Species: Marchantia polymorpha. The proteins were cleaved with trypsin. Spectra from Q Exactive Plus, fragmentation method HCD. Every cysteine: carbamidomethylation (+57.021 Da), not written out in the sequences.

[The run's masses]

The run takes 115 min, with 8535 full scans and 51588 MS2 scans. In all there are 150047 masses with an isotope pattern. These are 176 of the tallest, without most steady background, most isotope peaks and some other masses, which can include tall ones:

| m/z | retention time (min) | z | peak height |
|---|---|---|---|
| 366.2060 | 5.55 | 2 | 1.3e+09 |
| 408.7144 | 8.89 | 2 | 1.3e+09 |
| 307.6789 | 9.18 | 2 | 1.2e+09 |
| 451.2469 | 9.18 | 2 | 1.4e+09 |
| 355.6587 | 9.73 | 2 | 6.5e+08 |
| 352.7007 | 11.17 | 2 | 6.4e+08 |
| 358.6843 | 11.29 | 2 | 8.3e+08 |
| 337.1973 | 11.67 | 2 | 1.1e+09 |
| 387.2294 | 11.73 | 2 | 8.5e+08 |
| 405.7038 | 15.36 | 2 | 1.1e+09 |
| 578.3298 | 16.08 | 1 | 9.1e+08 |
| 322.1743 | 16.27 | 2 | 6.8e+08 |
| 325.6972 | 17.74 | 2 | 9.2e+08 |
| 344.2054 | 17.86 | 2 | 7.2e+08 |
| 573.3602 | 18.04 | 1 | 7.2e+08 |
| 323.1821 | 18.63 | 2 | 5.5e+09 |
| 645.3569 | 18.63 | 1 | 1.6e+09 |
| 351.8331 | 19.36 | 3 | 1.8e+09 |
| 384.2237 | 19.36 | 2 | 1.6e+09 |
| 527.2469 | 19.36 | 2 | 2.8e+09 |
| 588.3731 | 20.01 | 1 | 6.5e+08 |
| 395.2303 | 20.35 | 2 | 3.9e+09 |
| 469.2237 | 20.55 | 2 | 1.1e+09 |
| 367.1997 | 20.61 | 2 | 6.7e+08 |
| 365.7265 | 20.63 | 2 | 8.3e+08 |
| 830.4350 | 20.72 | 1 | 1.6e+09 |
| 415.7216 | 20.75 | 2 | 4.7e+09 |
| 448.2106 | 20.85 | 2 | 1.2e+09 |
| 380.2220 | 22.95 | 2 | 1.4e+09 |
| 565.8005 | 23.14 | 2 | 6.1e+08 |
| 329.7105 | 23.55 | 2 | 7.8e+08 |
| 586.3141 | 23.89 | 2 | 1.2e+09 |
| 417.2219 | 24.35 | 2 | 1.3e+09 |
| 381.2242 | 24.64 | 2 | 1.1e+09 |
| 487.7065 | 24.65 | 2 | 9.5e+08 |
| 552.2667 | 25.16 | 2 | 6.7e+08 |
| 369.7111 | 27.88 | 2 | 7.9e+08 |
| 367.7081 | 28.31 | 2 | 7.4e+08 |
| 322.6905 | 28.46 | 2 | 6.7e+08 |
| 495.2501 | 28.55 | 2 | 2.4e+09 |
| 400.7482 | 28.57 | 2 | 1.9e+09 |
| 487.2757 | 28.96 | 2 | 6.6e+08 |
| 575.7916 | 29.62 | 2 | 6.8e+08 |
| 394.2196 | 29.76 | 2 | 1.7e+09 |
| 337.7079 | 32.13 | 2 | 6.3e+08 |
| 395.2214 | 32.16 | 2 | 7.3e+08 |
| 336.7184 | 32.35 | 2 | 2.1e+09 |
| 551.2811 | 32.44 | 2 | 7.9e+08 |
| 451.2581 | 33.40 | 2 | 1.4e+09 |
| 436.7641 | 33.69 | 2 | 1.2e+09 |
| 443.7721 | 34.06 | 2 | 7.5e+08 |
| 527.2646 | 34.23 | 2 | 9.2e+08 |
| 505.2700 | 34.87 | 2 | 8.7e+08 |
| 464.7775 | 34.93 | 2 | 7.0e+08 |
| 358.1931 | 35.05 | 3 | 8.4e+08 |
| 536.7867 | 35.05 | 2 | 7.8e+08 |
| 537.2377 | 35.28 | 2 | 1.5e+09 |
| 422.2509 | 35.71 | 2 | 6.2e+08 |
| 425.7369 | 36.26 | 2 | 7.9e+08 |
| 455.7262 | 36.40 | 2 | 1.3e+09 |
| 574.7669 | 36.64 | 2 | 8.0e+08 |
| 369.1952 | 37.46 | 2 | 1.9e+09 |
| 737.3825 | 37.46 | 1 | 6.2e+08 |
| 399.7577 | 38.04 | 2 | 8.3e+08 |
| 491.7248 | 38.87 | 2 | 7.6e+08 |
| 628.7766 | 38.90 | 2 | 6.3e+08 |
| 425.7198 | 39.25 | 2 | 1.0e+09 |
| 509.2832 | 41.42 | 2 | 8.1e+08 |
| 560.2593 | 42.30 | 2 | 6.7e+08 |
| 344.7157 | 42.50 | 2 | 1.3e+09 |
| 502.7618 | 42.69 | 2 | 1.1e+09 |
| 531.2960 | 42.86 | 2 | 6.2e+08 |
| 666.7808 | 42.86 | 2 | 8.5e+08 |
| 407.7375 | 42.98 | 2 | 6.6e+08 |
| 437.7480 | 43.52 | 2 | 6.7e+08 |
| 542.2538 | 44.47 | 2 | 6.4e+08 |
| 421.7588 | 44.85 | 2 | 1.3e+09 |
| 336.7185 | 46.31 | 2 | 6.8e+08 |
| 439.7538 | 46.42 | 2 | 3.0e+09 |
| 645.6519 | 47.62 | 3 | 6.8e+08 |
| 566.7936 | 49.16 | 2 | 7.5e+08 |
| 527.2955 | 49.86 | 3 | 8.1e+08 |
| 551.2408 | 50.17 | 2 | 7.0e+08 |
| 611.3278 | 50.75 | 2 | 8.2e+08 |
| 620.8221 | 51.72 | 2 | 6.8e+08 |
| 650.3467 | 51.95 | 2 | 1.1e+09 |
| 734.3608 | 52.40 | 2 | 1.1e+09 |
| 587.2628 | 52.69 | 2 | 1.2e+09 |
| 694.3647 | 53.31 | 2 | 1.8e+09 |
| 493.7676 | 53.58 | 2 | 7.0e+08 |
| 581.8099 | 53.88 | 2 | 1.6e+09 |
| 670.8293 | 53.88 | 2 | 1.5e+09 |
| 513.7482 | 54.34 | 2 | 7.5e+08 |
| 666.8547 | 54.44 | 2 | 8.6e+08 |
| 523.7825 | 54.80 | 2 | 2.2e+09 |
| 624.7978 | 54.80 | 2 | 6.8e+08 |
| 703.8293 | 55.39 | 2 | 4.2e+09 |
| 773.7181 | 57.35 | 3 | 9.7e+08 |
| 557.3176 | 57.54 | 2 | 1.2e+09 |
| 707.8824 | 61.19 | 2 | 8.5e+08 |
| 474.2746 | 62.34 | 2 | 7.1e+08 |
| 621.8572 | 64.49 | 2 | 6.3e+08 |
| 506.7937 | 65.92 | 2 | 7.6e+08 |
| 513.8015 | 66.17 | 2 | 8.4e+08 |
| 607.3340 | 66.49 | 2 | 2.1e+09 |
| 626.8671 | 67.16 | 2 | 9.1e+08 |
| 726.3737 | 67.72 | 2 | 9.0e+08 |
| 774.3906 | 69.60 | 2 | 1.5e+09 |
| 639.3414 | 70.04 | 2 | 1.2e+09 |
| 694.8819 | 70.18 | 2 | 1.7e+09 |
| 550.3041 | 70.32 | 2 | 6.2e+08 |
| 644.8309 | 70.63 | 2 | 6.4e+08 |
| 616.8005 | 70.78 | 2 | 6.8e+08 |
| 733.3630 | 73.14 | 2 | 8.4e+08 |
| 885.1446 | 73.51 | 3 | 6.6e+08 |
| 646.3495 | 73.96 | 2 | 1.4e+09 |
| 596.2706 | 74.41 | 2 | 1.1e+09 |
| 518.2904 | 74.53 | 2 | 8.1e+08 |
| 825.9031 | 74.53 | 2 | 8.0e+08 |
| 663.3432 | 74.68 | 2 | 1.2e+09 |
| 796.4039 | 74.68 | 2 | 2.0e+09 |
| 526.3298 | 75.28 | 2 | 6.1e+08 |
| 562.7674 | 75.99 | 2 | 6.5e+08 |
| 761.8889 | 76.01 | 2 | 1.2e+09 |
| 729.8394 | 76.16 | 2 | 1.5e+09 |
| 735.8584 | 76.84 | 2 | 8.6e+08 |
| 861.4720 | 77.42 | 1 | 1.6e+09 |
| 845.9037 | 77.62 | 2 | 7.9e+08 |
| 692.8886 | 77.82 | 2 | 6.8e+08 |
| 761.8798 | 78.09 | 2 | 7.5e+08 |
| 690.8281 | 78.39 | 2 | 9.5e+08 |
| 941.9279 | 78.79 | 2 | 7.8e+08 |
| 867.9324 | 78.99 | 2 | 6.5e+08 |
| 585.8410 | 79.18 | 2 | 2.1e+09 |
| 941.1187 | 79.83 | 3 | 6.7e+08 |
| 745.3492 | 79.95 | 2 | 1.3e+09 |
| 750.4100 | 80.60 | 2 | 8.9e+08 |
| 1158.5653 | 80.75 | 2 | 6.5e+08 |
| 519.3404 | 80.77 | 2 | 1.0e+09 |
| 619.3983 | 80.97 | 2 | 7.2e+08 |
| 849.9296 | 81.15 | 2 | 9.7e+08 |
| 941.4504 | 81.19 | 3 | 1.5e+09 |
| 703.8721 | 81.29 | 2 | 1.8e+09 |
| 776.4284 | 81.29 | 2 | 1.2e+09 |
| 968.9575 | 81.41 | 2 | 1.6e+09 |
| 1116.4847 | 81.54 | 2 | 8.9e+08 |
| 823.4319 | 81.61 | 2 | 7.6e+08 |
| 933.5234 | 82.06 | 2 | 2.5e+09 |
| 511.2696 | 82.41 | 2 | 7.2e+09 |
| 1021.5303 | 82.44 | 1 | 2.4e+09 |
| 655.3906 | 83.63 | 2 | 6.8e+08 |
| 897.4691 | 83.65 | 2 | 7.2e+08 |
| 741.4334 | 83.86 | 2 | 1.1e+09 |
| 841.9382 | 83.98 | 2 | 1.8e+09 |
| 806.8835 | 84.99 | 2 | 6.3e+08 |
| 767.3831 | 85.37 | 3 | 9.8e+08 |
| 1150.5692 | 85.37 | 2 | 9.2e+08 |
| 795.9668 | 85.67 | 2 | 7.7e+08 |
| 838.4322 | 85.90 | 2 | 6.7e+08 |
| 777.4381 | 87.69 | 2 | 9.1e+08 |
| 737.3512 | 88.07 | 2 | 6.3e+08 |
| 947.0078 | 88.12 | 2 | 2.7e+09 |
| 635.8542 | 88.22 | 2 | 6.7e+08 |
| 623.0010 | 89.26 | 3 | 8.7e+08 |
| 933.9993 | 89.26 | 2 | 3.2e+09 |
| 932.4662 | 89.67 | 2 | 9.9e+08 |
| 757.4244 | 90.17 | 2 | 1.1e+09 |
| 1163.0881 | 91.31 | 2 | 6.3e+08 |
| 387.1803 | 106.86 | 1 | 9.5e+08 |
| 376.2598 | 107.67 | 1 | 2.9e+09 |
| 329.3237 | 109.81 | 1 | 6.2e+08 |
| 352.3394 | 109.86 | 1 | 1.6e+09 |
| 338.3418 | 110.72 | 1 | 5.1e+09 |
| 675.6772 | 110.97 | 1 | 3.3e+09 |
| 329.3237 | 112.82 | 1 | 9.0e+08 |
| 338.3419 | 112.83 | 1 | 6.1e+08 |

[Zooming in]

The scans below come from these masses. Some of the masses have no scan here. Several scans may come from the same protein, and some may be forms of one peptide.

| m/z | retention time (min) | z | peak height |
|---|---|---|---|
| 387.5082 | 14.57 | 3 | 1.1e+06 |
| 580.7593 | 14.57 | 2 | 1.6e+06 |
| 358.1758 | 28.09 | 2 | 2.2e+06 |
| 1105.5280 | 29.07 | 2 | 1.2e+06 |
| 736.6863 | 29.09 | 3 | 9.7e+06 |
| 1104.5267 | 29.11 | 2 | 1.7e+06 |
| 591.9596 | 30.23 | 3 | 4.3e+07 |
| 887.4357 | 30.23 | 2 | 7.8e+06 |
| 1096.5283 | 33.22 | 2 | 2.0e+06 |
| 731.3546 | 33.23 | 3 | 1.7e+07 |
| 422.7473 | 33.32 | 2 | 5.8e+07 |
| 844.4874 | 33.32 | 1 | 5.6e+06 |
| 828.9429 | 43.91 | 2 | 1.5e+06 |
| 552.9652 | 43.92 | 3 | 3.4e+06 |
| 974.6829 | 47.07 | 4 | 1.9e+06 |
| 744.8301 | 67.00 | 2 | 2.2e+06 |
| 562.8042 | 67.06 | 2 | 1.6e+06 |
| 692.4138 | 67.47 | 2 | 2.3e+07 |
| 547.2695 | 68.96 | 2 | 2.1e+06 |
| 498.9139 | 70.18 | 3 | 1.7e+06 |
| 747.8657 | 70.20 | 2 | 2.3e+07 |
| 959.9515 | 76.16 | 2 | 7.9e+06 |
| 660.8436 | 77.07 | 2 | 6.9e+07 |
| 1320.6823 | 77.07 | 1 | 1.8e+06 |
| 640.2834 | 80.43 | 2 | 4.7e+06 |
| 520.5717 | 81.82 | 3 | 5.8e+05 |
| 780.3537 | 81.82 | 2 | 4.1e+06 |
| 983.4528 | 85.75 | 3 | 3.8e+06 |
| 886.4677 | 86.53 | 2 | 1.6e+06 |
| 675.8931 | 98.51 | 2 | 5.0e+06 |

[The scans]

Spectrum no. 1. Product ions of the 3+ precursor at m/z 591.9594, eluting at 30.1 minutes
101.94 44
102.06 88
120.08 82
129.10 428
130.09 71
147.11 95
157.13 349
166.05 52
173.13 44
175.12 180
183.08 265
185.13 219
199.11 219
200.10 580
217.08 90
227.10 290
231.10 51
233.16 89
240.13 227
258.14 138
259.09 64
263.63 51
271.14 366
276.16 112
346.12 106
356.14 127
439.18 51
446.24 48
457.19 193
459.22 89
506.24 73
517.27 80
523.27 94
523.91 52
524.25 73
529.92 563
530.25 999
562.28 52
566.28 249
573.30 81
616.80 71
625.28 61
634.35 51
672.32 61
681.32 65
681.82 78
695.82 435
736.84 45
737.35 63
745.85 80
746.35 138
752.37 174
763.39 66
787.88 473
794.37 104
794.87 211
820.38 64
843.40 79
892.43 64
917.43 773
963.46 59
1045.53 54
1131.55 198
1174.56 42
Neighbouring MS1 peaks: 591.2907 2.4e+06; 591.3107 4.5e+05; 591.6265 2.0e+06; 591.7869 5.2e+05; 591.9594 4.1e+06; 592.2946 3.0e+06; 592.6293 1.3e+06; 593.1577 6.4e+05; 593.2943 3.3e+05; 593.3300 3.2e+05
Possible identities:
1) AQAISEEKPSSEAGVDR (confidence 0.99)
Explained peaks: 102.06 -> E immonium, 175.12 -> y1, 183.08 -> b2-NH3, 200.10 -> b2, 271.14 -> b3, 346.12 -> internal SEE, 446.24 -> y4, 459.22 -> y9 2+, 517.27 -> y5, 523.27 -> y10 2+, 695.82 -> y13 2+, 752.37 -> y14 2+, 787.88 -> y15 2+, 820.38 -> y8, 843.40 -> y16-NH3 2+, 917.43 -> y9, 1045.53 -> y10, 1174.56 -> y11

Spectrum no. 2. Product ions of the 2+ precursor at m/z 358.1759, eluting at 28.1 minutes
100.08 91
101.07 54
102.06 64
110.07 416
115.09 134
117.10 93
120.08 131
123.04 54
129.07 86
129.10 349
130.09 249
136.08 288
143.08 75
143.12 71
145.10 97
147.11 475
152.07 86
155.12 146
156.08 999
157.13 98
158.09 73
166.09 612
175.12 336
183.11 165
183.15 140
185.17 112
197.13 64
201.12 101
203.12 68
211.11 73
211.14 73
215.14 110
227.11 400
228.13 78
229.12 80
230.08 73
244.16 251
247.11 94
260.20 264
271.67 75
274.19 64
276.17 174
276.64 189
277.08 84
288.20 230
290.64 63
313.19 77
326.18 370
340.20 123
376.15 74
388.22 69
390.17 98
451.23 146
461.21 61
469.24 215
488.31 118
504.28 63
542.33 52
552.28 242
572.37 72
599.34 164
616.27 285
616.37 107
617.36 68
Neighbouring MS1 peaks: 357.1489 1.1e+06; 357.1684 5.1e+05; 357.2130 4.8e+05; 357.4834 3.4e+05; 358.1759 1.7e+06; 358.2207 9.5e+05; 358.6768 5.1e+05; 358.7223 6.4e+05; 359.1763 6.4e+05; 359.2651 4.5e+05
Possible identities: no confident match

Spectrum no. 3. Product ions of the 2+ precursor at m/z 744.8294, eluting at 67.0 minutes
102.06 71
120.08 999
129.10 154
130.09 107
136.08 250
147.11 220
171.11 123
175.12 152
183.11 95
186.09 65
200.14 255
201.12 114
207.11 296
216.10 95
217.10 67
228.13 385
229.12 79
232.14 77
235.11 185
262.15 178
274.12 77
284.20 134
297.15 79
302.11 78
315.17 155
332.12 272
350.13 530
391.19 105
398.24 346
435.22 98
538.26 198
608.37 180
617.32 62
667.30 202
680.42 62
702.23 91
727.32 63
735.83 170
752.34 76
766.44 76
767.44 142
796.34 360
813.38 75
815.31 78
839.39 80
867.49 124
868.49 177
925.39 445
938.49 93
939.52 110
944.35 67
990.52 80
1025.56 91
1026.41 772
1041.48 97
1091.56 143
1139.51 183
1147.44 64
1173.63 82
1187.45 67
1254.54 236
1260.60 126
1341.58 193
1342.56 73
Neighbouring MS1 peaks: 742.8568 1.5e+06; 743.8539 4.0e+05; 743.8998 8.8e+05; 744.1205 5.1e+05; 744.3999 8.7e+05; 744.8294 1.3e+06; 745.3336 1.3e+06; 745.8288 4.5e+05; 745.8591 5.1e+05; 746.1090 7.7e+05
Possible identities:
1) FSDLTEEEFESR (confidence 0.99)
Explained peaks: 102.06 -> E immonium, 120.08 -> F immonium, 175.12 -> y1, 201.12 -> internal DL-CO, 207.11 -> a2, 217.10 -> b2-H2O, 229.12 -> internal DL, 235.11 -> b2, 262.15 -> y2, 332.12 -> b3-H2O, 350.13 -> b3, 391.19 -> y3, 538.26 -> y4, 667.30 -> y5, 735.83 -> precursor-H2O 2+, 796.34 -> y6, 925.39 -> y7, 1139.51 -> y9, 1254.54 -> y10, 1341.58 -> y11
Probable second peptide in the scan: INSFSATSAPLPGPK [z=2] - 147.11 -> y1, 228.13 -> b2, 315.17 -> b3, 398.24 -> y4, 608.37 -> y6, 766.44 -> y8, 867.49 -> y9, 1025.56 -> y11

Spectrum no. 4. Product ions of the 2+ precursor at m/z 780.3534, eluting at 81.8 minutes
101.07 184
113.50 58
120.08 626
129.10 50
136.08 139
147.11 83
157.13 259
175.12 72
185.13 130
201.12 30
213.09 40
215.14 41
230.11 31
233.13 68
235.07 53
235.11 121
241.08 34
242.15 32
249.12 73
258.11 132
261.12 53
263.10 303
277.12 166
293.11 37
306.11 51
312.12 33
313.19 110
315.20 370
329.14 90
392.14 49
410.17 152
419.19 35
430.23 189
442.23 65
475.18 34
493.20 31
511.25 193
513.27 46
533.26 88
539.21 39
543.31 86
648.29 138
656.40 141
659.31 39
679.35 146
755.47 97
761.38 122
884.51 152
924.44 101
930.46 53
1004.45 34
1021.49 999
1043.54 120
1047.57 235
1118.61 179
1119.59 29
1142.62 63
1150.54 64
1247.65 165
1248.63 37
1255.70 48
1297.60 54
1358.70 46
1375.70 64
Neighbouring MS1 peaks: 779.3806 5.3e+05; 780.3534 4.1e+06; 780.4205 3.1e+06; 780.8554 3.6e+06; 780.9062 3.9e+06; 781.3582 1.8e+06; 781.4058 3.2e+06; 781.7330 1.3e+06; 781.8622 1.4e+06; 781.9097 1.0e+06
Possible identities:
1) FDFEPYIDEQTR (confidence 0.99)
Explained peaks: 101.07 -> Q immonium, 120.08 -> F immonium, 136.08 -> Y immonium, 175.12 -> y1, 230.11 -> internal QT, 233.13 -> internal PY-CO, 235.11 -> a2, 249.12 -> internal FE-CO, 258.11 -> internal EQ, 261.12 -> internal PY, 263.10 -> b2, 277.12 -> internal FE, 410.17 -> b3, 511.25 -> y8 2+, 533.26 -> y4, 539.21 -> b4, 648.29 -> y5, 761.38 -> y6, 924.44 -> y7, 1021.49 -> y8, 1150.54 -> y9, 1297.60 -> y10
Probable second peptide in the scan: M[Oxidation]SALVINDLDAGLGR [z=2] - 235.07 -> b2, 306.11 -> b3, 419.19 -> b4, 930.46 -> y9, 1142.62 -> y11, 1255.70 -> y12

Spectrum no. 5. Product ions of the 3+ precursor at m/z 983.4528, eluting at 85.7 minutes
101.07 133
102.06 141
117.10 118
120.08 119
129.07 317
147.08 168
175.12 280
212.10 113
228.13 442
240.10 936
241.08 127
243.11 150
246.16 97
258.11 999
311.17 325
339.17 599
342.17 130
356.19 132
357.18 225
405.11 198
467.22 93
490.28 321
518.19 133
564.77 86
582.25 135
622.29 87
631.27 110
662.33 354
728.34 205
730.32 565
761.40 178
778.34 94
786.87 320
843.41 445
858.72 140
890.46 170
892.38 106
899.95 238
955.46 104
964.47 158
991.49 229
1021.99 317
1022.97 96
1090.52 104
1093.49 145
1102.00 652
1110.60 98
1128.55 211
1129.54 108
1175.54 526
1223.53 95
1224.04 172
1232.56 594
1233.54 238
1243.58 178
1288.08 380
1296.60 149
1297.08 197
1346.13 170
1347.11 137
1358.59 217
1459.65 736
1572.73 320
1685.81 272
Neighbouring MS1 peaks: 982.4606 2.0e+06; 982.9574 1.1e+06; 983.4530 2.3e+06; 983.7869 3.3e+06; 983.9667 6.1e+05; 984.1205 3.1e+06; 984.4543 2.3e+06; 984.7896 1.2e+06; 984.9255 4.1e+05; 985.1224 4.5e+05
Possible identities:
1) EQVQNFCDEILITDDHTEVGDMIAR (confidence 0.99)
Explained peaks: 101.07 -> Q immonium, 102.06 -> a1, 120.08 -> F immonium, 175.12 -> y1, 228.13 -> internal QV, 240.10 -> b2-H2O, 241.08 -> b2-NH3, 243.11 -> internal QN, 246.16 -> y2, 258.11 -> b2, 339.17 -> b3-H2O, 342.17 -> internal VQN, 356.19 -> internal QVQ, 357.18 -> b3, 405.11 -> internal CDE, 467.22 -> b4-H2O, 490.28 -> y4, 518.19 -> internal CDEI, 564.77 -> y10 2+, 582.25 -> b5-NH3, 622.29 -> y11 2+, 662.33 -> y6, 728.34 -> b6-H2O, 730.32 -> y13 2+, 761.40 -> y7, 778.34 -> y14-NH3 2+, 786.87 -> y14 2+, 843.41 -> y15 2+, 899.95 -> y16 2+, 955.46 -> y17-H2O 2+, 964.47 -> y17 2+, 991.49 -> y9, 1021.99 -> y18 2+, 1093.49 -> y19-NH3 2+, 1102.00 -> y19 2+, 1128.55 -> y10, 1175.54 -> y20 2+, 1224.04 -> y21-NH3 2+, 1232.56 -> y21 2+, 1243.58 -> y11, 1288.08 -> y22-NH3 2+, 1296.60 -> y22 2+, 1346.13 -> y23 2+, 1358.59 -> y12, 1459.65 -> y13, 1572.73 -> y14, 1685.81 -> y15

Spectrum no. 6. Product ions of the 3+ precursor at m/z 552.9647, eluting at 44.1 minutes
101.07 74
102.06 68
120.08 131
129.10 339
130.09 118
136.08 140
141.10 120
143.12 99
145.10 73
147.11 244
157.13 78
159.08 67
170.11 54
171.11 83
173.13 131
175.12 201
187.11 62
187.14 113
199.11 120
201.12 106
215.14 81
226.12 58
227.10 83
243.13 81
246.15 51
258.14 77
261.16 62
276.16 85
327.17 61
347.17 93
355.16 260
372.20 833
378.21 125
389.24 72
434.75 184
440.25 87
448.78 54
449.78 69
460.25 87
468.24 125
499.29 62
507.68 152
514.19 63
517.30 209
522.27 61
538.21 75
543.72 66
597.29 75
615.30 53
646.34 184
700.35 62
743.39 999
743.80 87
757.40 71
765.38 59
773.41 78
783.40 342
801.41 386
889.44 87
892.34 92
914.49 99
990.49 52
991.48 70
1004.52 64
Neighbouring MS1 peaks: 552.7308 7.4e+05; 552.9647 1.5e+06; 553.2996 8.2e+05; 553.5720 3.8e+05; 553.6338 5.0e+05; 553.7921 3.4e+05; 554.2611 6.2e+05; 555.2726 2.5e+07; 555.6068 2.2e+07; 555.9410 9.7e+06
Possible identities:
1) KLEQSGGTLPEGAIEK (confidence 0.99)
Explained peaks: 101.07 -> Q immonium, 102.06 -> E immonium, 129.10 -> y1-H2O, 130.09 -> y1-NH3, 147.11 -> y1, 159.08 -> internal GT, 187.14 -> internal TL-CO, 199.11 -> internal PE-CO, 215.14 -> internal TL, 227.10 -> internal PE, 243.13 -> internal LE, 258.14 -> y2-H2O, 276.16 -> y2, 355.16 -> internal PEGA, 372.20 -> y7 2+, 389.24 -> y3, 468.24 -> internal PEGAI, 499.29 -> b4, 517.30 -> y5, 597.29 -> internal PEGAIE, 646.34 -> y6, 700.35 -> b7, 743.39 -> y7, 773.41 -> a8, 783.40 -> b8-H2O, 801.41 -> b8, 914.49 -> b9

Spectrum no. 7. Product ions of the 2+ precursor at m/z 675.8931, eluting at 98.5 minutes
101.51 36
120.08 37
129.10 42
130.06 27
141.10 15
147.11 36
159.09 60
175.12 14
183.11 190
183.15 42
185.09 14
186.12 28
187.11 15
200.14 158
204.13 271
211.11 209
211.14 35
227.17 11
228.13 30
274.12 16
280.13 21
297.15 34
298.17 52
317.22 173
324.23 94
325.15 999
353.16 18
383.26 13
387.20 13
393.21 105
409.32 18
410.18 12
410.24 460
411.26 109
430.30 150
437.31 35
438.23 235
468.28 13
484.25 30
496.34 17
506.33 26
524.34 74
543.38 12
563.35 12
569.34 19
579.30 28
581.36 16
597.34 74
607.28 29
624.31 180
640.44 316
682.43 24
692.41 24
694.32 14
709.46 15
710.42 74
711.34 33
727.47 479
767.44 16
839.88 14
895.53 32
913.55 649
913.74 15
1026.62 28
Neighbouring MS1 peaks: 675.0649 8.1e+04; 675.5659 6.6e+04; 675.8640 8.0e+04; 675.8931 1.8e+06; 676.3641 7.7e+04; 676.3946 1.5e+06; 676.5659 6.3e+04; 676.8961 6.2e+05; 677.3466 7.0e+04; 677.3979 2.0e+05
Possible identities:
1) [Gln->pyro-Glu]-QVNIWSPILLGK (confidence 0.99)
Explained peaks: 129.10 -> y1-H2O, 147.11 -> y1, 159.09 -> W immonium, 183.11 -> a2, 185.09 -> internal SP, 186.12 -> y2-H2O, 187.11 -> y2-NH3, 200.14 -> internal NI-CO, 204.13 -> y2, 211.11 -> b2, 227.17 -> internal IL, 228.13 -> internal NI, 274.12 -> internal WS, 297.15 -> a3, 298.17 -> internal SPI, 317.22 -> y3, 324.23 -> internal PIL, 325.15 -> b3, 387.20 -> internal IWS, 410.24 -> a4, 411.26 -> internal SPIL, 430.30 -> y4, 437.31 -> internal PILL, 438.23 -> b4, 484.25 -> internal IWSP, 543.38 -> y5, 607.28 -> b5-NH3, 624.31 -> b5, 640.44 -> y6, 694.32 -> b6-NH3, 709.46 -> y7-H2O, 711.34 -> b6, 727.47 -> y7, 895.53 -> y8-H2O, 913.55 -> y8, 1026.62 -> y9

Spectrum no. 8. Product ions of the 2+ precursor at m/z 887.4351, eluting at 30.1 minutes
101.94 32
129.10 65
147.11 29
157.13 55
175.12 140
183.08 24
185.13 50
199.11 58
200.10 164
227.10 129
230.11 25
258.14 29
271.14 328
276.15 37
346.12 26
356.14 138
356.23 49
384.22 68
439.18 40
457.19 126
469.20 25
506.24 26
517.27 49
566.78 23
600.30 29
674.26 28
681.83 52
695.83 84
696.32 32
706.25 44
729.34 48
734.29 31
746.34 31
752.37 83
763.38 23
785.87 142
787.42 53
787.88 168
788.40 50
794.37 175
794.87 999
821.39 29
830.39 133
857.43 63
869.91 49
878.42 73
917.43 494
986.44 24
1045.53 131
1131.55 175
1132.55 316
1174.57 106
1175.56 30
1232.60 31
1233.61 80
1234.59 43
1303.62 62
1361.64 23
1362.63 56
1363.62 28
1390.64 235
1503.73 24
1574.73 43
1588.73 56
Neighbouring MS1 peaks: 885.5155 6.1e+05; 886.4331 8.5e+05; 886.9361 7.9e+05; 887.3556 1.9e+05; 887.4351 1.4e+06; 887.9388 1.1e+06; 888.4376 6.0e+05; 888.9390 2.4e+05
The same neutral mass as scan 1, in a different charge state and at about the same time. The peaks in common include scan 1's y1, y5, y9, y10, y11, y13 2+, y14 2+ and y15 2+.
Possible identities:
1) AQAISEEKPSSEAGVDR (confidence 0.99)
Explained peaks: 175.12 -> y1, 183.08 -> b2-NH3, 200.10 -> b2, 271.14 -> b3, 346.12 -> internal SEE, 356.23 -> a4, 384.22 -> b4, 517.27 -> y5, 600.30 -> b6, 695.83 -> y13 2+, 729.34 -> b7, 752.37 -> y14 2+, 787.88 -> y15 2+, 878.42 -> precursor-H2O 2+, 917.43 -> y9, 1045.53 -> y10, 1174.57 -> y11, 1303.62 -> y12, 1390.64 -> y13, 1503.73 -> y14

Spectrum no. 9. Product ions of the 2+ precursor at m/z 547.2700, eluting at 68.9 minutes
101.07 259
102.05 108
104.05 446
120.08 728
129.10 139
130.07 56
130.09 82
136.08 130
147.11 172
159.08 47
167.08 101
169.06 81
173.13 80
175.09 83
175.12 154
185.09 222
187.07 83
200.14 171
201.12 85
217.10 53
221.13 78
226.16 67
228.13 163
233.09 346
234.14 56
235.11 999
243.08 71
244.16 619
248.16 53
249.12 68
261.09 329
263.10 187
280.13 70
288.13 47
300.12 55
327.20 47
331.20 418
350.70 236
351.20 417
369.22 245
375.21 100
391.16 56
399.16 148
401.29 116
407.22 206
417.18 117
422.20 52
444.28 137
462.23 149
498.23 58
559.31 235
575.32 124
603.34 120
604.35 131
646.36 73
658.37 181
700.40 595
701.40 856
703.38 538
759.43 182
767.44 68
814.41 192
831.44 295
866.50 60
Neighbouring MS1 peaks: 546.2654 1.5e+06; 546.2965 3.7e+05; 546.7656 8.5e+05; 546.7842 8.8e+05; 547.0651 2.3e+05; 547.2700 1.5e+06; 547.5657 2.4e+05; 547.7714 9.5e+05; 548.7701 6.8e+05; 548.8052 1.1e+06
Possible identities:
1) DFQGALSMPK (confidence 0.99)
Explained peaks: 101.07 -> Q immonium, 104.05 -> M immonium, 120.08 -> F immonium, 129.10 -> y1-H2O, 130.09 -> y1-NH3, 147.11 -> y1, 226.16 -> y2-H2O, 235.11 -> a2, 244.16 -> y2, 263.10 -> b2, 375.21 -> y3, 391.16 -> b3, 407.22 -> y8-H2O 2+, 462.23 -> y4, 575.32 -> y5, 646.36 -> y6, 703.38 -> y7, 814.41 -> y8-NH3, 831.44 -> y8

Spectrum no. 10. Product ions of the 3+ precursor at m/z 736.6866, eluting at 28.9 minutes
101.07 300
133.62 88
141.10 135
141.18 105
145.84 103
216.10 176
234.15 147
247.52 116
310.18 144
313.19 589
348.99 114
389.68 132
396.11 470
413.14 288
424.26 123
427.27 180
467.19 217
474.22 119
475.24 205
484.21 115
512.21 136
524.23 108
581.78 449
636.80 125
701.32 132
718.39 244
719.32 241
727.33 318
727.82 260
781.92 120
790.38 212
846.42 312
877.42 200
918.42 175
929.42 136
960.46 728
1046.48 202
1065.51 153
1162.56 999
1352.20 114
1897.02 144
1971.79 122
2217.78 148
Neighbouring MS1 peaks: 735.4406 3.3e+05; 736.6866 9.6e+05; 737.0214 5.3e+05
Possible identities:
1) M[Oxidation]KEQVASQQPSTSAQEEVSK (confidence 0.90)
Explained peaks: 101.07 -> Q immonium, 234.15 -> y2, 581.78 -> y11 2+, 636.80 -> y12-H2O 2+, 701.32 -> b13-NH3 2+, 790.38 -> b7, 877.42 -> y8, 918.42 -> b8, 929.42 -> b17-H2O 2+, 960.46 -> y9-H2O, 1046.48 -> b9, 1065.51 -> y10, 1162.56 -> y11

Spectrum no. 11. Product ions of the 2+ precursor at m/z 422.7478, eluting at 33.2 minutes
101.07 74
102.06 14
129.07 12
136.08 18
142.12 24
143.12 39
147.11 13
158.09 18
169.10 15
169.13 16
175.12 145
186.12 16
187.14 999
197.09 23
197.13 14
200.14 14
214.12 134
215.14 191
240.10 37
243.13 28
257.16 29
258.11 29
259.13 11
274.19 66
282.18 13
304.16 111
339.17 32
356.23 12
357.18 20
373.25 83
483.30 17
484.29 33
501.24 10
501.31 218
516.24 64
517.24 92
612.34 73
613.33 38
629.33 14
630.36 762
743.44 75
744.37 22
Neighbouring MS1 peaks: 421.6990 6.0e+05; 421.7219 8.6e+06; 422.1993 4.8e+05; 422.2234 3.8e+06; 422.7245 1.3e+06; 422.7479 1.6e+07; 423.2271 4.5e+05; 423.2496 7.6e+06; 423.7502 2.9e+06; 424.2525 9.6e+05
Possible identities:
1) TLEQVVR (confidence 0.99)
Explained peaks: 101.07 -> Q immonium, 102.06 -> E immonium, 158.09 -> y1-NH3, 175.12 -> y1, 187.14 -> a2, 197.13 -> b2-H2O, 215.14 -> b2, 240.10 -> internal EQ-H2O, 243.13 -> internal LE, 257.16 -> y2-NH3, 258.11 -> internal EQ, 274.19 -> y2, 339.17 -> internal EQV-H2O, 356.23 -> y3-NH3, 357.18 -> internal EQV, 373.25 -> y3, 483.30 -> y4-H2O, 484.29 -> y4-NH3, 501.31 -> y4, 612.34 -> y5-H2O, 613.33 -> y5-NH3, 630.36 -> y5, 743.44 -> y6

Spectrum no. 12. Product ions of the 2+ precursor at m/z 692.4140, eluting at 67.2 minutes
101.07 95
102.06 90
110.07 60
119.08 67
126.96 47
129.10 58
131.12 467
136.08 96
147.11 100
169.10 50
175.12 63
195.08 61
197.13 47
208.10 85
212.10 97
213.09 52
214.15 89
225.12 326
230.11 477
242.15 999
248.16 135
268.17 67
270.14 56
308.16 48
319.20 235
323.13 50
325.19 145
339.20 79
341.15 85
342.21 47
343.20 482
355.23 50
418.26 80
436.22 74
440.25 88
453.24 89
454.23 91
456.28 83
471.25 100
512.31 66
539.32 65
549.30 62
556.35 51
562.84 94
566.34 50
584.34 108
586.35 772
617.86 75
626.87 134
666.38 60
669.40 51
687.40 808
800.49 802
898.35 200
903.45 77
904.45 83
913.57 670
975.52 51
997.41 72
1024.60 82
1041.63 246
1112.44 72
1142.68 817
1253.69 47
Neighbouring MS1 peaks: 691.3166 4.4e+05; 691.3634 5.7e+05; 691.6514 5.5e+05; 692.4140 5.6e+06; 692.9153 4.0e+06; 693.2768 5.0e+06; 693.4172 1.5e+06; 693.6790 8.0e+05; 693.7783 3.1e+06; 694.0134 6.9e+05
Possible identities:
1) LQTQLITPAVATK (confidence 0.99)
Explained peaks: 101.07 -> Q immonium, 129.10 -> y1-H2O, 147.11 -> y1, 169.10 -> internal PA, 212.10 -> internal QT-H2O, 214.15 -> a2, 225.12 -> b2-NH3, 230.11 -> internal QT, 242.15 -> b2, 248.16 -> y2, 268.17 -> internal PAV, 270.14 -> internal TPA, 319.20 -> y3, 325.19 -> b3-H2O, 339.20 -> internal PAVA, 343.20 -> b3, 355.23 -> internal QLI, 418.26 -> y4, 440.25 -> internal PAVAT, 453.24 -> b4-H2O, 454.23 -> b4-NH3, 456.28 -> internal TQLI, 471.25 -> b4, 512.31 -> y10-H2O 2+, 556.35 -> a5, 562.84 -> y11-H2O 2+, 584.34 -> b5, 586.35 -> y6, 669.40 -> y7-H2O, 687.40 -> y7, 800.49 -> y8, 913.57 -> y9, 1024.60 -> y10-NH3, 1041.63 -> y10, 1142.68 -> y11

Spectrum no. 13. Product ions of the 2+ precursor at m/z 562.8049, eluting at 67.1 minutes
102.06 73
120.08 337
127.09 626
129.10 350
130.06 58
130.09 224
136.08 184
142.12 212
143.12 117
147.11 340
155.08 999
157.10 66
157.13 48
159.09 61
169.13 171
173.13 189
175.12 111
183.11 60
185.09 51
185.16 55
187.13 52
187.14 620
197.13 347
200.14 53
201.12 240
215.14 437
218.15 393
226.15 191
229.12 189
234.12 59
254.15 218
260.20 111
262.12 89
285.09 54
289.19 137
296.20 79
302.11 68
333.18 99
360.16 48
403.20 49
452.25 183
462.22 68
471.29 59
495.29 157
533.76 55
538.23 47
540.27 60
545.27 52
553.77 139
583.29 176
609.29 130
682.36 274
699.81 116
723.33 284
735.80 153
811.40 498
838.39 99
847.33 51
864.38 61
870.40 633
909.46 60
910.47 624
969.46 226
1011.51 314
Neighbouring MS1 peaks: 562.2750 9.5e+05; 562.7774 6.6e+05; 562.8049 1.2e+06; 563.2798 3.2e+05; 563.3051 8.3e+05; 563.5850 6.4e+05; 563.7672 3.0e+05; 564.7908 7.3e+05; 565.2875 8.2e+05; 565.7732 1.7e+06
Possible identities:
1) ITVEVMYAAK (confidence 0.99)
Explained peaks: 102.06 -> E immonium, 129.10 -> y1-H2O, 130.09 -> y1-NH3, 136.08 -> Y immonium, 147.11 -> y1, 187.14 -> a2, 197.13 -> b2-H2O, 200.14 -> y2-H2O, 201.12 -> y2-NH3, 215.14 -> b2, 218.15 -> y2, 229.12 -> internal VE, 289.19 -> y3, 296.20 -> b3-H2O, 360.16 -> internal EVM, 452.25 -> y4, 583.29 -> y5, 682.36 -> y6, 811.40 -> y7, 910.47 -> y8, 1011.51 -> y9
Probable second peptide in the scan: GPVFNFEDAK [z=2] - 155.08 -> b2, 254.15 -> b3, 333.18 -> y3, 462.22 -> y4, 609.29 -> y5, 723.33 -> y6, 870.40 -> y7, 969.46 -> y8

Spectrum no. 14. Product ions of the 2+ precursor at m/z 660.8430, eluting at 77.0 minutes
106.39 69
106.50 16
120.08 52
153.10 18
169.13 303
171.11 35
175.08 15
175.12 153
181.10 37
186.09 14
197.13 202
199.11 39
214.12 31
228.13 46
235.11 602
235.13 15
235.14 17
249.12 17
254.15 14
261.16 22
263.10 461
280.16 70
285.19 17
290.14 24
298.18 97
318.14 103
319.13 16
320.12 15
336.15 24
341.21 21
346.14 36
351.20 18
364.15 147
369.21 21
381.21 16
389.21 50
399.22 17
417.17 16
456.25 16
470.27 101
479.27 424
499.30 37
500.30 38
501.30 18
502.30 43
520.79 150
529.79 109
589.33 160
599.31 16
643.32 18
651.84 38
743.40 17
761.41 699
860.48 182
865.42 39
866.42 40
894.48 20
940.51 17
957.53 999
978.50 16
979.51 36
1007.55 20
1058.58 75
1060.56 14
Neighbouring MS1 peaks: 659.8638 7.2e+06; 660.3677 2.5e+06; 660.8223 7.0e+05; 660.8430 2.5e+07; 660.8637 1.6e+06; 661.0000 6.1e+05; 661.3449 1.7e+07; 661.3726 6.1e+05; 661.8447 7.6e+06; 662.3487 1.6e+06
Possible identities:
1) DFTPVTASIVDR (confidence 0.99)
Explained peaks: 120.08 -> F immonium, 169.13 -> internal PV-CO, 171.11 -> internal TP-CO, 175.12 -> y1, 181.10 -> internal TP-H2O, 197.13 -> internal PV, 199.11 -> internal TP, 235.11 -> a2, 249.12 -> internal FT, 263.10 -> b2, 280.16 -> internal TPV-H2O, 290.14 -> y2, 298.18 -> internal TPV, 336.15 -> a3, 346.14 -> b3-H2O, 364.15 -> b3, 381.21 -> y7 2+, 389.21 -> y3, 399.22 -> internal TPVT, 456.25 -> internal PVTAS, 470.27 -> y9-H2O 2+, 479.27 -> y9 2+, 502.30 -> y4, 520.79 -> y10-H2O 2+, 529.79 -> y10 2+, 589.33 -> y5, 651.84 -> precursor-H2O 2+, 743.40 -> y7-H2O, 761.41 -> y7, 860.48 -> y8, 940.51 -> y9-NH3, 957.53 -> y9, 1058.58 -> y10

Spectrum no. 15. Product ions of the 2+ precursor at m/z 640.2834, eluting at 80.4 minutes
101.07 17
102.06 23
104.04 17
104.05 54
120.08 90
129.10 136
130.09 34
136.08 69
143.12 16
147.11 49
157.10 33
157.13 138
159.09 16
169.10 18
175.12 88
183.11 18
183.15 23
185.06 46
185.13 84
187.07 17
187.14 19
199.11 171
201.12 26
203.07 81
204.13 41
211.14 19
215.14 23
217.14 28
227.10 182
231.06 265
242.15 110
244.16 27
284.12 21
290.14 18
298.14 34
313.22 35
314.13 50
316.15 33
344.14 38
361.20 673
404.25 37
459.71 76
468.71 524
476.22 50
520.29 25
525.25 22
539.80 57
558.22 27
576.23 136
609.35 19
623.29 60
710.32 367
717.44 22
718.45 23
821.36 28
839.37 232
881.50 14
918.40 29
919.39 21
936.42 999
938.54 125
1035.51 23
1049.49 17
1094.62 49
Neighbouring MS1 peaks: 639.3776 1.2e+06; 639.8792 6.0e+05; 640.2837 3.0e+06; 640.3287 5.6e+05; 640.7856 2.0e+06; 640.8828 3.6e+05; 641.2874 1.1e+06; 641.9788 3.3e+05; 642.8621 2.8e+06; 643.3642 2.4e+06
Possible identities:
1) DDLPESFDWR (confidence 0.99)
Explained peaks: 102.06 -> E immonium, 120.08 -> F immonium, 159.09 -> W immonium, 175.12 -> y1, 183.15 -> internal LP-CO, 199.11 -> internal PE-CO, 203.07 -> a2, 211.14 -> internal LP, 227.10 -> internal PE, 231.06 -> b2, 314.13 -> internal PES, 316.15 -> a3, 344.14 -> b3, 361.20 -> y2, 459.71 -> y7-H2O 2+, 468.71 -> y7 2+, 476.22 -> y3, 525.25 -> y8 2+, 576.23 -> internal PESFD, 623.29 -> y4, 710.32 -> y5, 821.36 -> y6-H2O, 839.37 -> y6, 918.40 -> y7-H2O, 919.39 -> y7-NH3, 936.42 -> y7

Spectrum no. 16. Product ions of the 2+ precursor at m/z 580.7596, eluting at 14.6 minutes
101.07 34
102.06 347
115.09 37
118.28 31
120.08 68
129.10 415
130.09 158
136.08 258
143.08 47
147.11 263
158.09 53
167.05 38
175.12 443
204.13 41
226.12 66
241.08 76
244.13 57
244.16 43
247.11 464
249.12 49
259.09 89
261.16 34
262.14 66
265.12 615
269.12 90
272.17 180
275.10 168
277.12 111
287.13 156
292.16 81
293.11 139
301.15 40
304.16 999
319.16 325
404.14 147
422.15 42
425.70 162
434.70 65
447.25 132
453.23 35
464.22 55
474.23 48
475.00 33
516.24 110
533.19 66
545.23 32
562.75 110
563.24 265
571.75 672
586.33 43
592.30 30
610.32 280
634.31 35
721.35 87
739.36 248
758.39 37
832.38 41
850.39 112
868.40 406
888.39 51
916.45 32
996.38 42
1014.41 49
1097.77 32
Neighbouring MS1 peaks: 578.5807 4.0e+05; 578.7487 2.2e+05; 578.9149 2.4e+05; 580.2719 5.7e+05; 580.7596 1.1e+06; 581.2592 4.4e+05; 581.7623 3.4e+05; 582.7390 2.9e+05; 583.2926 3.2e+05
Possible identities:
1) EYEEYKGDK (confidence 0.99)
Explained peaks: 102.06 -> a1, 129.10 -> y1-H2O, 130.09 -> y1-NH3, 136.08 -> Y immonium, 147.11 -> y1, 241.08 -> internal EE-H2O, 244.13 -> y2-H2O, 259.09 -> internal EE, 262.14 -> y2, 265.12 -> a2, 275.10 -> b2-H2O, 292.16 -> internal YK, 293.11 -> b2, 301.15 -> y3-H2O, 319.16 -> y3, 404.14 -> b3-H2O, 422.15 -> b3, 425.70 -> y7-H2O 2+, 434.70 -> y7 2+, 447.25 -> y4, 516.24 -> y8 2+, 533.19 -> b4-H2O, 571.75 -> precursor-H2O 2+, 592.30 -> y5-H2O, 610.32 -> y5, 721.35 -> y6-H2O, 739.36 -> y6, 850.39 -> y7-H2O, 868.40 -> y7, 996.38 -> b8-H2O, 1014.41 -> b8

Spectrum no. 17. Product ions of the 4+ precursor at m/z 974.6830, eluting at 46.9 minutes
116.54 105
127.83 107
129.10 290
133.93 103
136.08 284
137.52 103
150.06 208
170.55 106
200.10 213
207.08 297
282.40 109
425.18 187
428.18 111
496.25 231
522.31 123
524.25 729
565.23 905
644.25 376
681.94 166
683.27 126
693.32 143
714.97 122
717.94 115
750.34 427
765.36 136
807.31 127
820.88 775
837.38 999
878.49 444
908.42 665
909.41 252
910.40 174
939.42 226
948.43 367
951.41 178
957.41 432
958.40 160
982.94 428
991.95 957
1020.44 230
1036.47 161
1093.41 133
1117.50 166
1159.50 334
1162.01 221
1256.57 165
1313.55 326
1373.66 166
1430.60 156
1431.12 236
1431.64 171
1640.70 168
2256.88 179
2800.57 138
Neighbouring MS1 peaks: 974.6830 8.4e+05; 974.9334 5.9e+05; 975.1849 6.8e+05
Possible identities:
1) TEHGVPSQDAHPQQQPSASPN[Deamidated]GASTDYAQASGKPSSSGM (confidence 0.80)
Explained peaks: 136.08 -> Y immonium, 150.06 -> y1, 200.10 -> internal AQ, 207.08 -> y2, 425.18 -> b4, 428.18 -> internal PSQD, 496.25 -> a5, 524.25 -> b5, 565.23 -> y6, 693.32 -> y7, 750.34 -> y8, 820.88 -> b15 2+, 837.38 -> y9, 908.42 -> y10, 939.42 -> b18-H2O 2+, 948.43 -> b18 2+, 951.41 -> b9, 957.41 -> y20 2+, 982.94 -> b19-H2O 2+, 991.95 -> b19 2+, 1020.44 -> b30 3+, 1036.47 -> y11, 1117.50 -> b22-H2O 2+, 1159.50 -> b11, 1162.01 -> b23 2+, 1256.57 -> b12, 1313.55 -> b26 2+, 1430.60 -> b28 2+

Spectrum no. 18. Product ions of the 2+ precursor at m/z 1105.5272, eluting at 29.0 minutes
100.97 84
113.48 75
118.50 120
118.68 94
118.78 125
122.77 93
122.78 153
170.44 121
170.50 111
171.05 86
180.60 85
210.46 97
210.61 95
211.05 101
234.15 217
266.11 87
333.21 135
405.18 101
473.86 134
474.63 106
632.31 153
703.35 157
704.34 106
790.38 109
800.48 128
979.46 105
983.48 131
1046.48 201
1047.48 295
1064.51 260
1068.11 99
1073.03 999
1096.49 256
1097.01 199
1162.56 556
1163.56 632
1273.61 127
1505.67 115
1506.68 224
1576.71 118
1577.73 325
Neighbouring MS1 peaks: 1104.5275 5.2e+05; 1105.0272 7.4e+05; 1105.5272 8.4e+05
Possible identities:
1) M[Oxidation]KEQVASQ[Deamidated]QPSTSAQEEVSK at M+1 (confidence 0.35)
2) M[Oxidation]KEQVASQQ[Deamidated]PSTSAQEEVSK at M+1 (confidence 0.30)
3) M[Oxidation]KEQVASQQPSTSAQEEVSK at M+2 (confidence 0.25)
Explained peaks (first sequence): 234.15 -> y2, 333.21 -> y3, 405.18 -> b3, 632.31 -> b5, 703.35 -> b6, 790.38 -> b7, 979.46 -> b18-H2O 2+, 983.48 -> b9-CH4SO, 1047.48 -> b9, 1096.49 -> precursor-NH3 2+, 1162.56 -> y11, 1163.56 -> y11 isotope, 1273.61 -> y12-NH3, 1506.68 -> y14, 1577.73 -> y15

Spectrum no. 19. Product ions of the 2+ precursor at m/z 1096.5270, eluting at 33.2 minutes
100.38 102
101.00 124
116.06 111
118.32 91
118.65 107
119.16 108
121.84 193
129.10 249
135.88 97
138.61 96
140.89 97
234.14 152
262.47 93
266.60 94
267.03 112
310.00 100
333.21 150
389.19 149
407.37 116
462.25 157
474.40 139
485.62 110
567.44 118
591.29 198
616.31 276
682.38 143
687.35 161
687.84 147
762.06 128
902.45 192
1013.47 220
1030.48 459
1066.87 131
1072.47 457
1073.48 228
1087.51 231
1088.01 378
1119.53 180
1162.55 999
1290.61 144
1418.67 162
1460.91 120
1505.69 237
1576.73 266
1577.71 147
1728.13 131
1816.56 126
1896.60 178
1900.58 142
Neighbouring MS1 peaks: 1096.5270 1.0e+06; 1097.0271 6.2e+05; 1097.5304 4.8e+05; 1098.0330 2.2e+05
Relative to scan 10, this peptide measures about 16.00 Da lighter. The peaks in common include that scan's y2 and y11. Moved by the same mass: scan 10's b9 to 1030.48.
Possible identities:
1) MKEQVASQQPSTSAQEEVSK (confidence 0.99)
Explained peaks: 129.10 -> y1-H2O, 234.14 -> y2, 333.21 -> y3, 389.19 -> b3, 462.25 -> y4, 591.29 -> y5, 616.31 -> b5, 687.35 -> b6, 902.45 -> b8, 1013.47 -> b9-NH3, 1030.48 -> b9, 1087.51 -> precursor-H2O 2+, 1088.01 -> precursor-NH3 2+, 1162.55 -> y11, 1290.61 -> y12, 1418.67 -> y13, 1505.69 -> y14, 1576.73 -> y15

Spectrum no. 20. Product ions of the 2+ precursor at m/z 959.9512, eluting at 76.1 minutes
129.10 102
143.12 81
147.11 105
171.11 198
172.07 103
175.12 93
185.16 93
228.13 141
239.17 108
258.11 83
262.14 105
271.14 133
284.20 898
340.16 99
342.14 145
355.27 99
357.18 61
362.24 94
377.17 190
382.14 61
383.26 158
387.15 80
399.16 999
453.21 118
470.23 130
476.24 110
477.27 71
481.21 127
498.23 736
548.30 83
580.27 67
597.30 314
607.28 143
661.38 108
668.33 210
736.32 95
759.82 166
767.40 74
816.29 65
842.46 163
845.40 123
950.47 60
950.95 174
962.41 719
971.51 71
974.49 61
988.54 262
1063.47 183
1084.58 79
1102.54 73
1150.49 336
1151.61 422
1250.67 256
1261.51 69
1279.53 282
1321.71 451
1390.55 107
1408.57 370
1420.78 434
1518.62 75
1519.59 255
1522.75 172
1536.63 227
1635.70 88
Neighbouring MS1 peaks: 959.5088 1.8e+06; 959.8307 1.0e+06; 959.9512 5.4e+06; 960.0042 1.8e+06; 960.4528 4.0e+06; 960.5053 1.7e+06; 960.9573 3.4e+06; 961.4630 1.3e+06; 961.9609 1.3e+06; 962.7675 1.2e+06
Possible identities:
1) GLLVQEESTPEEMVDDK (confidence 0.99)
Explained peaks: 129.10 -> y1-H2O, 143.12 -> a2, 147.11 -> y1, 171.11 -> b2, 228.13 -> internal VQ, 258.11 -> internal QE, 262.14 -> y2, 284.20 -> b3, 355.27 -> a4, 377.17 -> y3, 383.26 -> b4, 387.15 -> internal QEE, 476.24 -> y4, 607.28 -> y5, 736.32 -> y6, 759.82 -> y13-H2O 2+, 962.41 -> y8, 1063.47 -> y9, 1150.49 -> y10, 1261.51 -> y11-H2O, 1279.53 -> y11, 1390.55 -> y12-H2O, 1408.57 -> y12, 1518.62 -> y13-H2O, 1536.63 -> y13, 1635.70 -> y14

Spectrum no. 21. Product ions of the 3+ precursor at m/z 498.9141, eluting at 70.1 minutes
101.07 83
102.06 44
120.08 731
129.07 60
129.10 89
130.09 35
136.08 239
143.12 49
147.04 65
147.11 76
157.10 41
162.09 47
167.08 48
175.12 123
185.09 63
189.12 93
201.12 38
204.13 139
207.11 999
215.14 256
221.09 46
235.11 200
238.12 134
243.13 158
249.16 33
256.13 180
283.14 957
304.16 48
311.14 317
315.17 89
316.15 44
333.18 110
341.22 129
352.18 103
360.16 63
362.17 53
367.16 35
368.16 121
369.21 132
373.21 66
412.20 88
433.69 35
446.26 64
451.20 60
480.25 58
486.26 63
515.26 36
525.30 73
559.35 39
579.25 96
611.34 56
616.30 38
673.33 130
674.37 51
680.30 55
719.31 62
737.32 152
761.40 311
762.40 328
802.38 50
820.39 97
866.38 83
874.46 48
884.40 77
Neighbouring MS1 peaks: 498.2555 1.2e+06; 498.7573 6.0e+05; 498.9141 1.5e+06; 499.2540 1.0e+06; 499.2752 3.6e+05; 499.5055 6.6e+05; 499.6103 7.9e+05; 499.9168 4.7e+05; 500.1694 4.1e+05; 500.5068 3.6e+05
Possible identities:
1) IEPSAIFGTQM[Oxidation]ER (confidence 0.99)
Explained peaks: 101.07 -> Q immonium, 102.06 -> E immonium, 120.08 -> F immonium, 175.12 -> y1, 215.14 -> a2, 238.12 -> internal PSA-H2O, 243.13 -> b2, 256.13 -> internal PSA, 304.16 -> y2, 360.16 -> y6-H2O 2+, 369.21 -> internal PSAI, 433.69 -> y7-H2O 2+, 451.20 -> y3, 480.25 -> b5-H2O, 515.26 -> y4-CH4SO, 579.25 -> y4, 611.34 -> b6, 616.30 -> y5-CH4SO, 673.33 -> y6-CH4SO, 680.30 -> y5, 719.31 -> y6-H2O, 737.32 -> y6, 820.39 -> y7-CH4SO, 866.38 -> y7-H2O, 884.40 -> y7
Probable second peptide in the scan: SFSDLIEGK [z=2] - 147.11 -> y1, 204.13 -> y2, 235.11 -> b2, 333.18 -> y3, 446.26 -> y4, 559.35 -> y5, 674.37 -> y6, 761.40 -> y7

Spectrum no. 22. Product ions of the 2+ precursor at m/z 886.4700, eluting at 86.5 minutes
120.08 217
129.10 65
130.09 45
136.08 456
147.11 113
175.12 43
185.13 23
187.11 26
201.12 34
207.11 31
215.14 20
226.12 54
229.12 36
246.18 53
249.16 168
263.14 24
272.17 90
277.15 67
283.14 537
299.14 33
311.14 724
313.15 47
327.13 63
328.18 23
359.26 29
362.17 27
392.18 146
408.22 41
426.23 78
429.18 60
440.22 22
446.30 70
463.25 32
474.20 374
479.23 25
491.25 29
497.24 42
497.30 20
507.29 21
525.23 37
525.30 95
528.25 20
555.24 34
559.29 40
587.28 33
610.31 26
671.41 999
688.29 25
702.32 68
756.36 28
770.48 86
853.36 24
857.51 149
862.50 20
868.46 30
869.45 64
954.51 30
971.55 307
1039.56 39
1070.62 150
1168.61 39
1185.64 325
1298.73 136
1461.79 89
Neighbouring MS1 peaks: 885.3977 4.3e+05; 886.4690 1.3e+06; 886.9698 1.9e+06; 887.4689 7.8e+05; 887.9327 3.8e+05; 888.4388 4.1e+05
Possible identities:
1) FYYIDVNSVPQSLVK (confidence 0.99)
Explained peaks: 120.08 -> F immonium, 129.10 -> y1-H2O, 130.09 -> y1-NH3, 136.08 -> Y immonium, 147.11 -> y1, 187.11 -> internal SV, 201.12 -> internal SL, 226.12 -> internal PQ, 229.12 -> internal ID, 246.18 -> y2, 249.16 -> internal YI-CO, 277.15 -> internal YI, 283.14 -> a2, 299.14 -> internal YY-CO, 311.14 -> b2, 313.15 -> internal PQS, 327.13 -> internal YY, 328.18 -> internal IDV, 359.26 -> y3, 392.18 -> internal YID, 426.23 -> internal PQSL, 440.22 -> internal YYI, 446.30 -> y4, 474.20 -> b3, 491.25 -> internal YIDV, 525.30 -> internal PQSLV, 555.24 -> internal YYID, 559.29 -> a4, 587.28 -> b4, 671.41 -> y6, 702.32 -> b5, 770.48 -> y7, 857.51 -> y8, 971.55 -> y9, 1070.62 -> y10, 1168.61 -> y11-NH3, 1185.64 -> y11, 1298.73 -> y12, 1461.79 -> y13

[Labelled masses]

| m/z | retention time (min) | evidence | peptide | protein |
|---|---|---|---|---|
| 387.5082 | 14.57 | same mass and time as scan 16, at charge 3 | EYEEYKGDK | Light-regulated protein (A0A176W967) |
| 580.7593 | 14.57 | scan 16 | EYEEYKGDK | Light-regulated protein (A0A176W967) |
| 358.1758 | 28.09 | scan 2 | unlabelled | - |
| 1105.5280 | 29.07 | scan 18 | M[Oxidation]KEQVASQ[Deamidated]QPSTSAQEEVSK at M+1 (uncertain) | Uncharacterized protein (A0AAF6AS39) |
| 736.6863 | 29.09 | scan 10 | M[Oxidation]KEQVASQQPSTSAQEEVSK | Uncharacterized protein (A0AAF6AS39) |
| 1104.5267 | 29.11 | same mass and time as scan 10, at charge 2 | M[Oxidation]KEQVASQQPSTSAQEEVSK | Uncharacterized protein (A0AAF6AS39) |
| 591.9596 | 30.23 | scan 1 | AQAISEEKPSSEAGVDR | Light-regulated protein (A0A176W967) |
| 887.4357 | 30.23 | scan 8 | AQAISEEKPSSEAGVDR | Light-regulated protein (A0A176W967) |
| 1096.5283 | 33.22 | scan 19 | MKEQVASQQPSTSAQEEVSK | Uncharacterized protein (A0AAF6AS39) |
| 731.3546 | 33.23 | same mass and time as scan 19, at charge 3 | MKEQVASQQPSTSAQEEVSK | Uncharacterized protein (A0AAF6AS39) |
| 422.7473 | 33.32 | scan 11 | TLEQVVR | chlB |
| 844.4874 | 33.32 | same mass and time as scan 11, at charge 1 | TLEQVVR | chlB |
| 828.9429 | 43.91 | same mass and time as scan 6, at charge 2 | KLEQSGGTLPEGAIEK | J domain-containing protein (A0A176W703) |
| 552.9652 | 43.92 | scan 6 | KLEQSGGTLPEGAIEK | J domain-containing protein (A0A176W703) |
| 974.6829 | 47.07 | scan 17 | TEHGVPSQDAHPQQQPSASPN[Deamidated]GASTDYAQASGKPSSSGM (uncertain) | a variant or close relative of J domain-containing protein (A0A176W703), if the peptide is right |
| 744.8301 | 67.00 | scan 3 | FSDLTEEEFESR | Uncharacterized protein (A0A2R6W9Q0) |
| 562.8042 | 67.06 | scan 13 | ITVEVMYAAK | chlB |
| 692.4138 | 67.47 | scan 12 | LQTQLITPAVATK | Uncharacterized protein (A0AAF6AS39) |
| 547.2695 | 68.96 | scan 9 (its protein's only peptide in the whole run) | DFQGALSMPK | Uncharacterized protein (A0A176WEV0) (rests on one peptide) |
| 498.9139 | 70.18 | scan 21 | IEPSAIFGTQM[Oxidation]ER | chlB |
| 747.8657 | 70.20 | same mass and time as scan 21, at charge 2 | IEPSAIFGTQM[Oxidation]ER | chlB |
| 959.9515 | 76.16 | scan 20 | GLLVQEESTPEEMVDDK | Uncharacterized protein (A0AAF6AS39) |
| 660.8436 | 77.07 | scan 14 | DFTPVTASIVDR | chlB |
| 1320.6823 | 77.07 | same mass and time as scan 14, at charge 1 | DFTPVTASIVDR | chlB |
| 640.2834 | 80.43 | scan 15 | DDLPESFDWR | Uncharacterized protein (A0A2R6W9Q0) |
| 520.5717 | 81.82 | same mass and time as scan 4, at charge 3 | FDFEPYIDEQTR | chlB |
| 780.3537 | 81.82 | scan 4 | FDFEPYIDEQTR | chlB |
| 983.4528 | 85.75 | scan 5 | EQVQNFCDEILITDDHTEVGDMIAR | chlB |
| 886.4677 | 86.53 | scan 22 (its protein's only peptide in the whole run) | FYYIDVNSVPQSLVK | Thioredoxin domain-containing protein (A0AAF6BK08) (rests on one peptide) |
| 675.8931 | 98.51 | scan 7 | [Gln->pyro-Glu]-QVNIWSPILLGK | chlB |

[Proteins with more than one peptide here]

- Scans 1, 8 and 16: 2 peptides of Light-regulated protein (AXG93_2960s1340, A0A176W967). These scans cover residues 200-225 of its 254 residues.
- Scans 3 and 15: 2 peptides of Uncharacterized protein (MARPO_0122s0009, A0A2R6W9Q0). These scans cover residues 108-119 and 141-150 of its 375 residues.
- Scans 4, 5, 7, 11, 13, 14 and 21: 7 peptides of Light-independent protochlorophyllide reductase subunit B (chlB, P26238). These scans cover residues 51-62, 138-144, 262-273, 275-286, 348-385 and 499-508 of its 513 residues.
- Scans 10, 12, 18, 19 and 20: 3 peptides of Uncharacterized protein (Mp_1g19980, A0AAF6AS39). These scans cover residues 990-1009, 1024-1036 and 1058-1074 of its 1114 residues.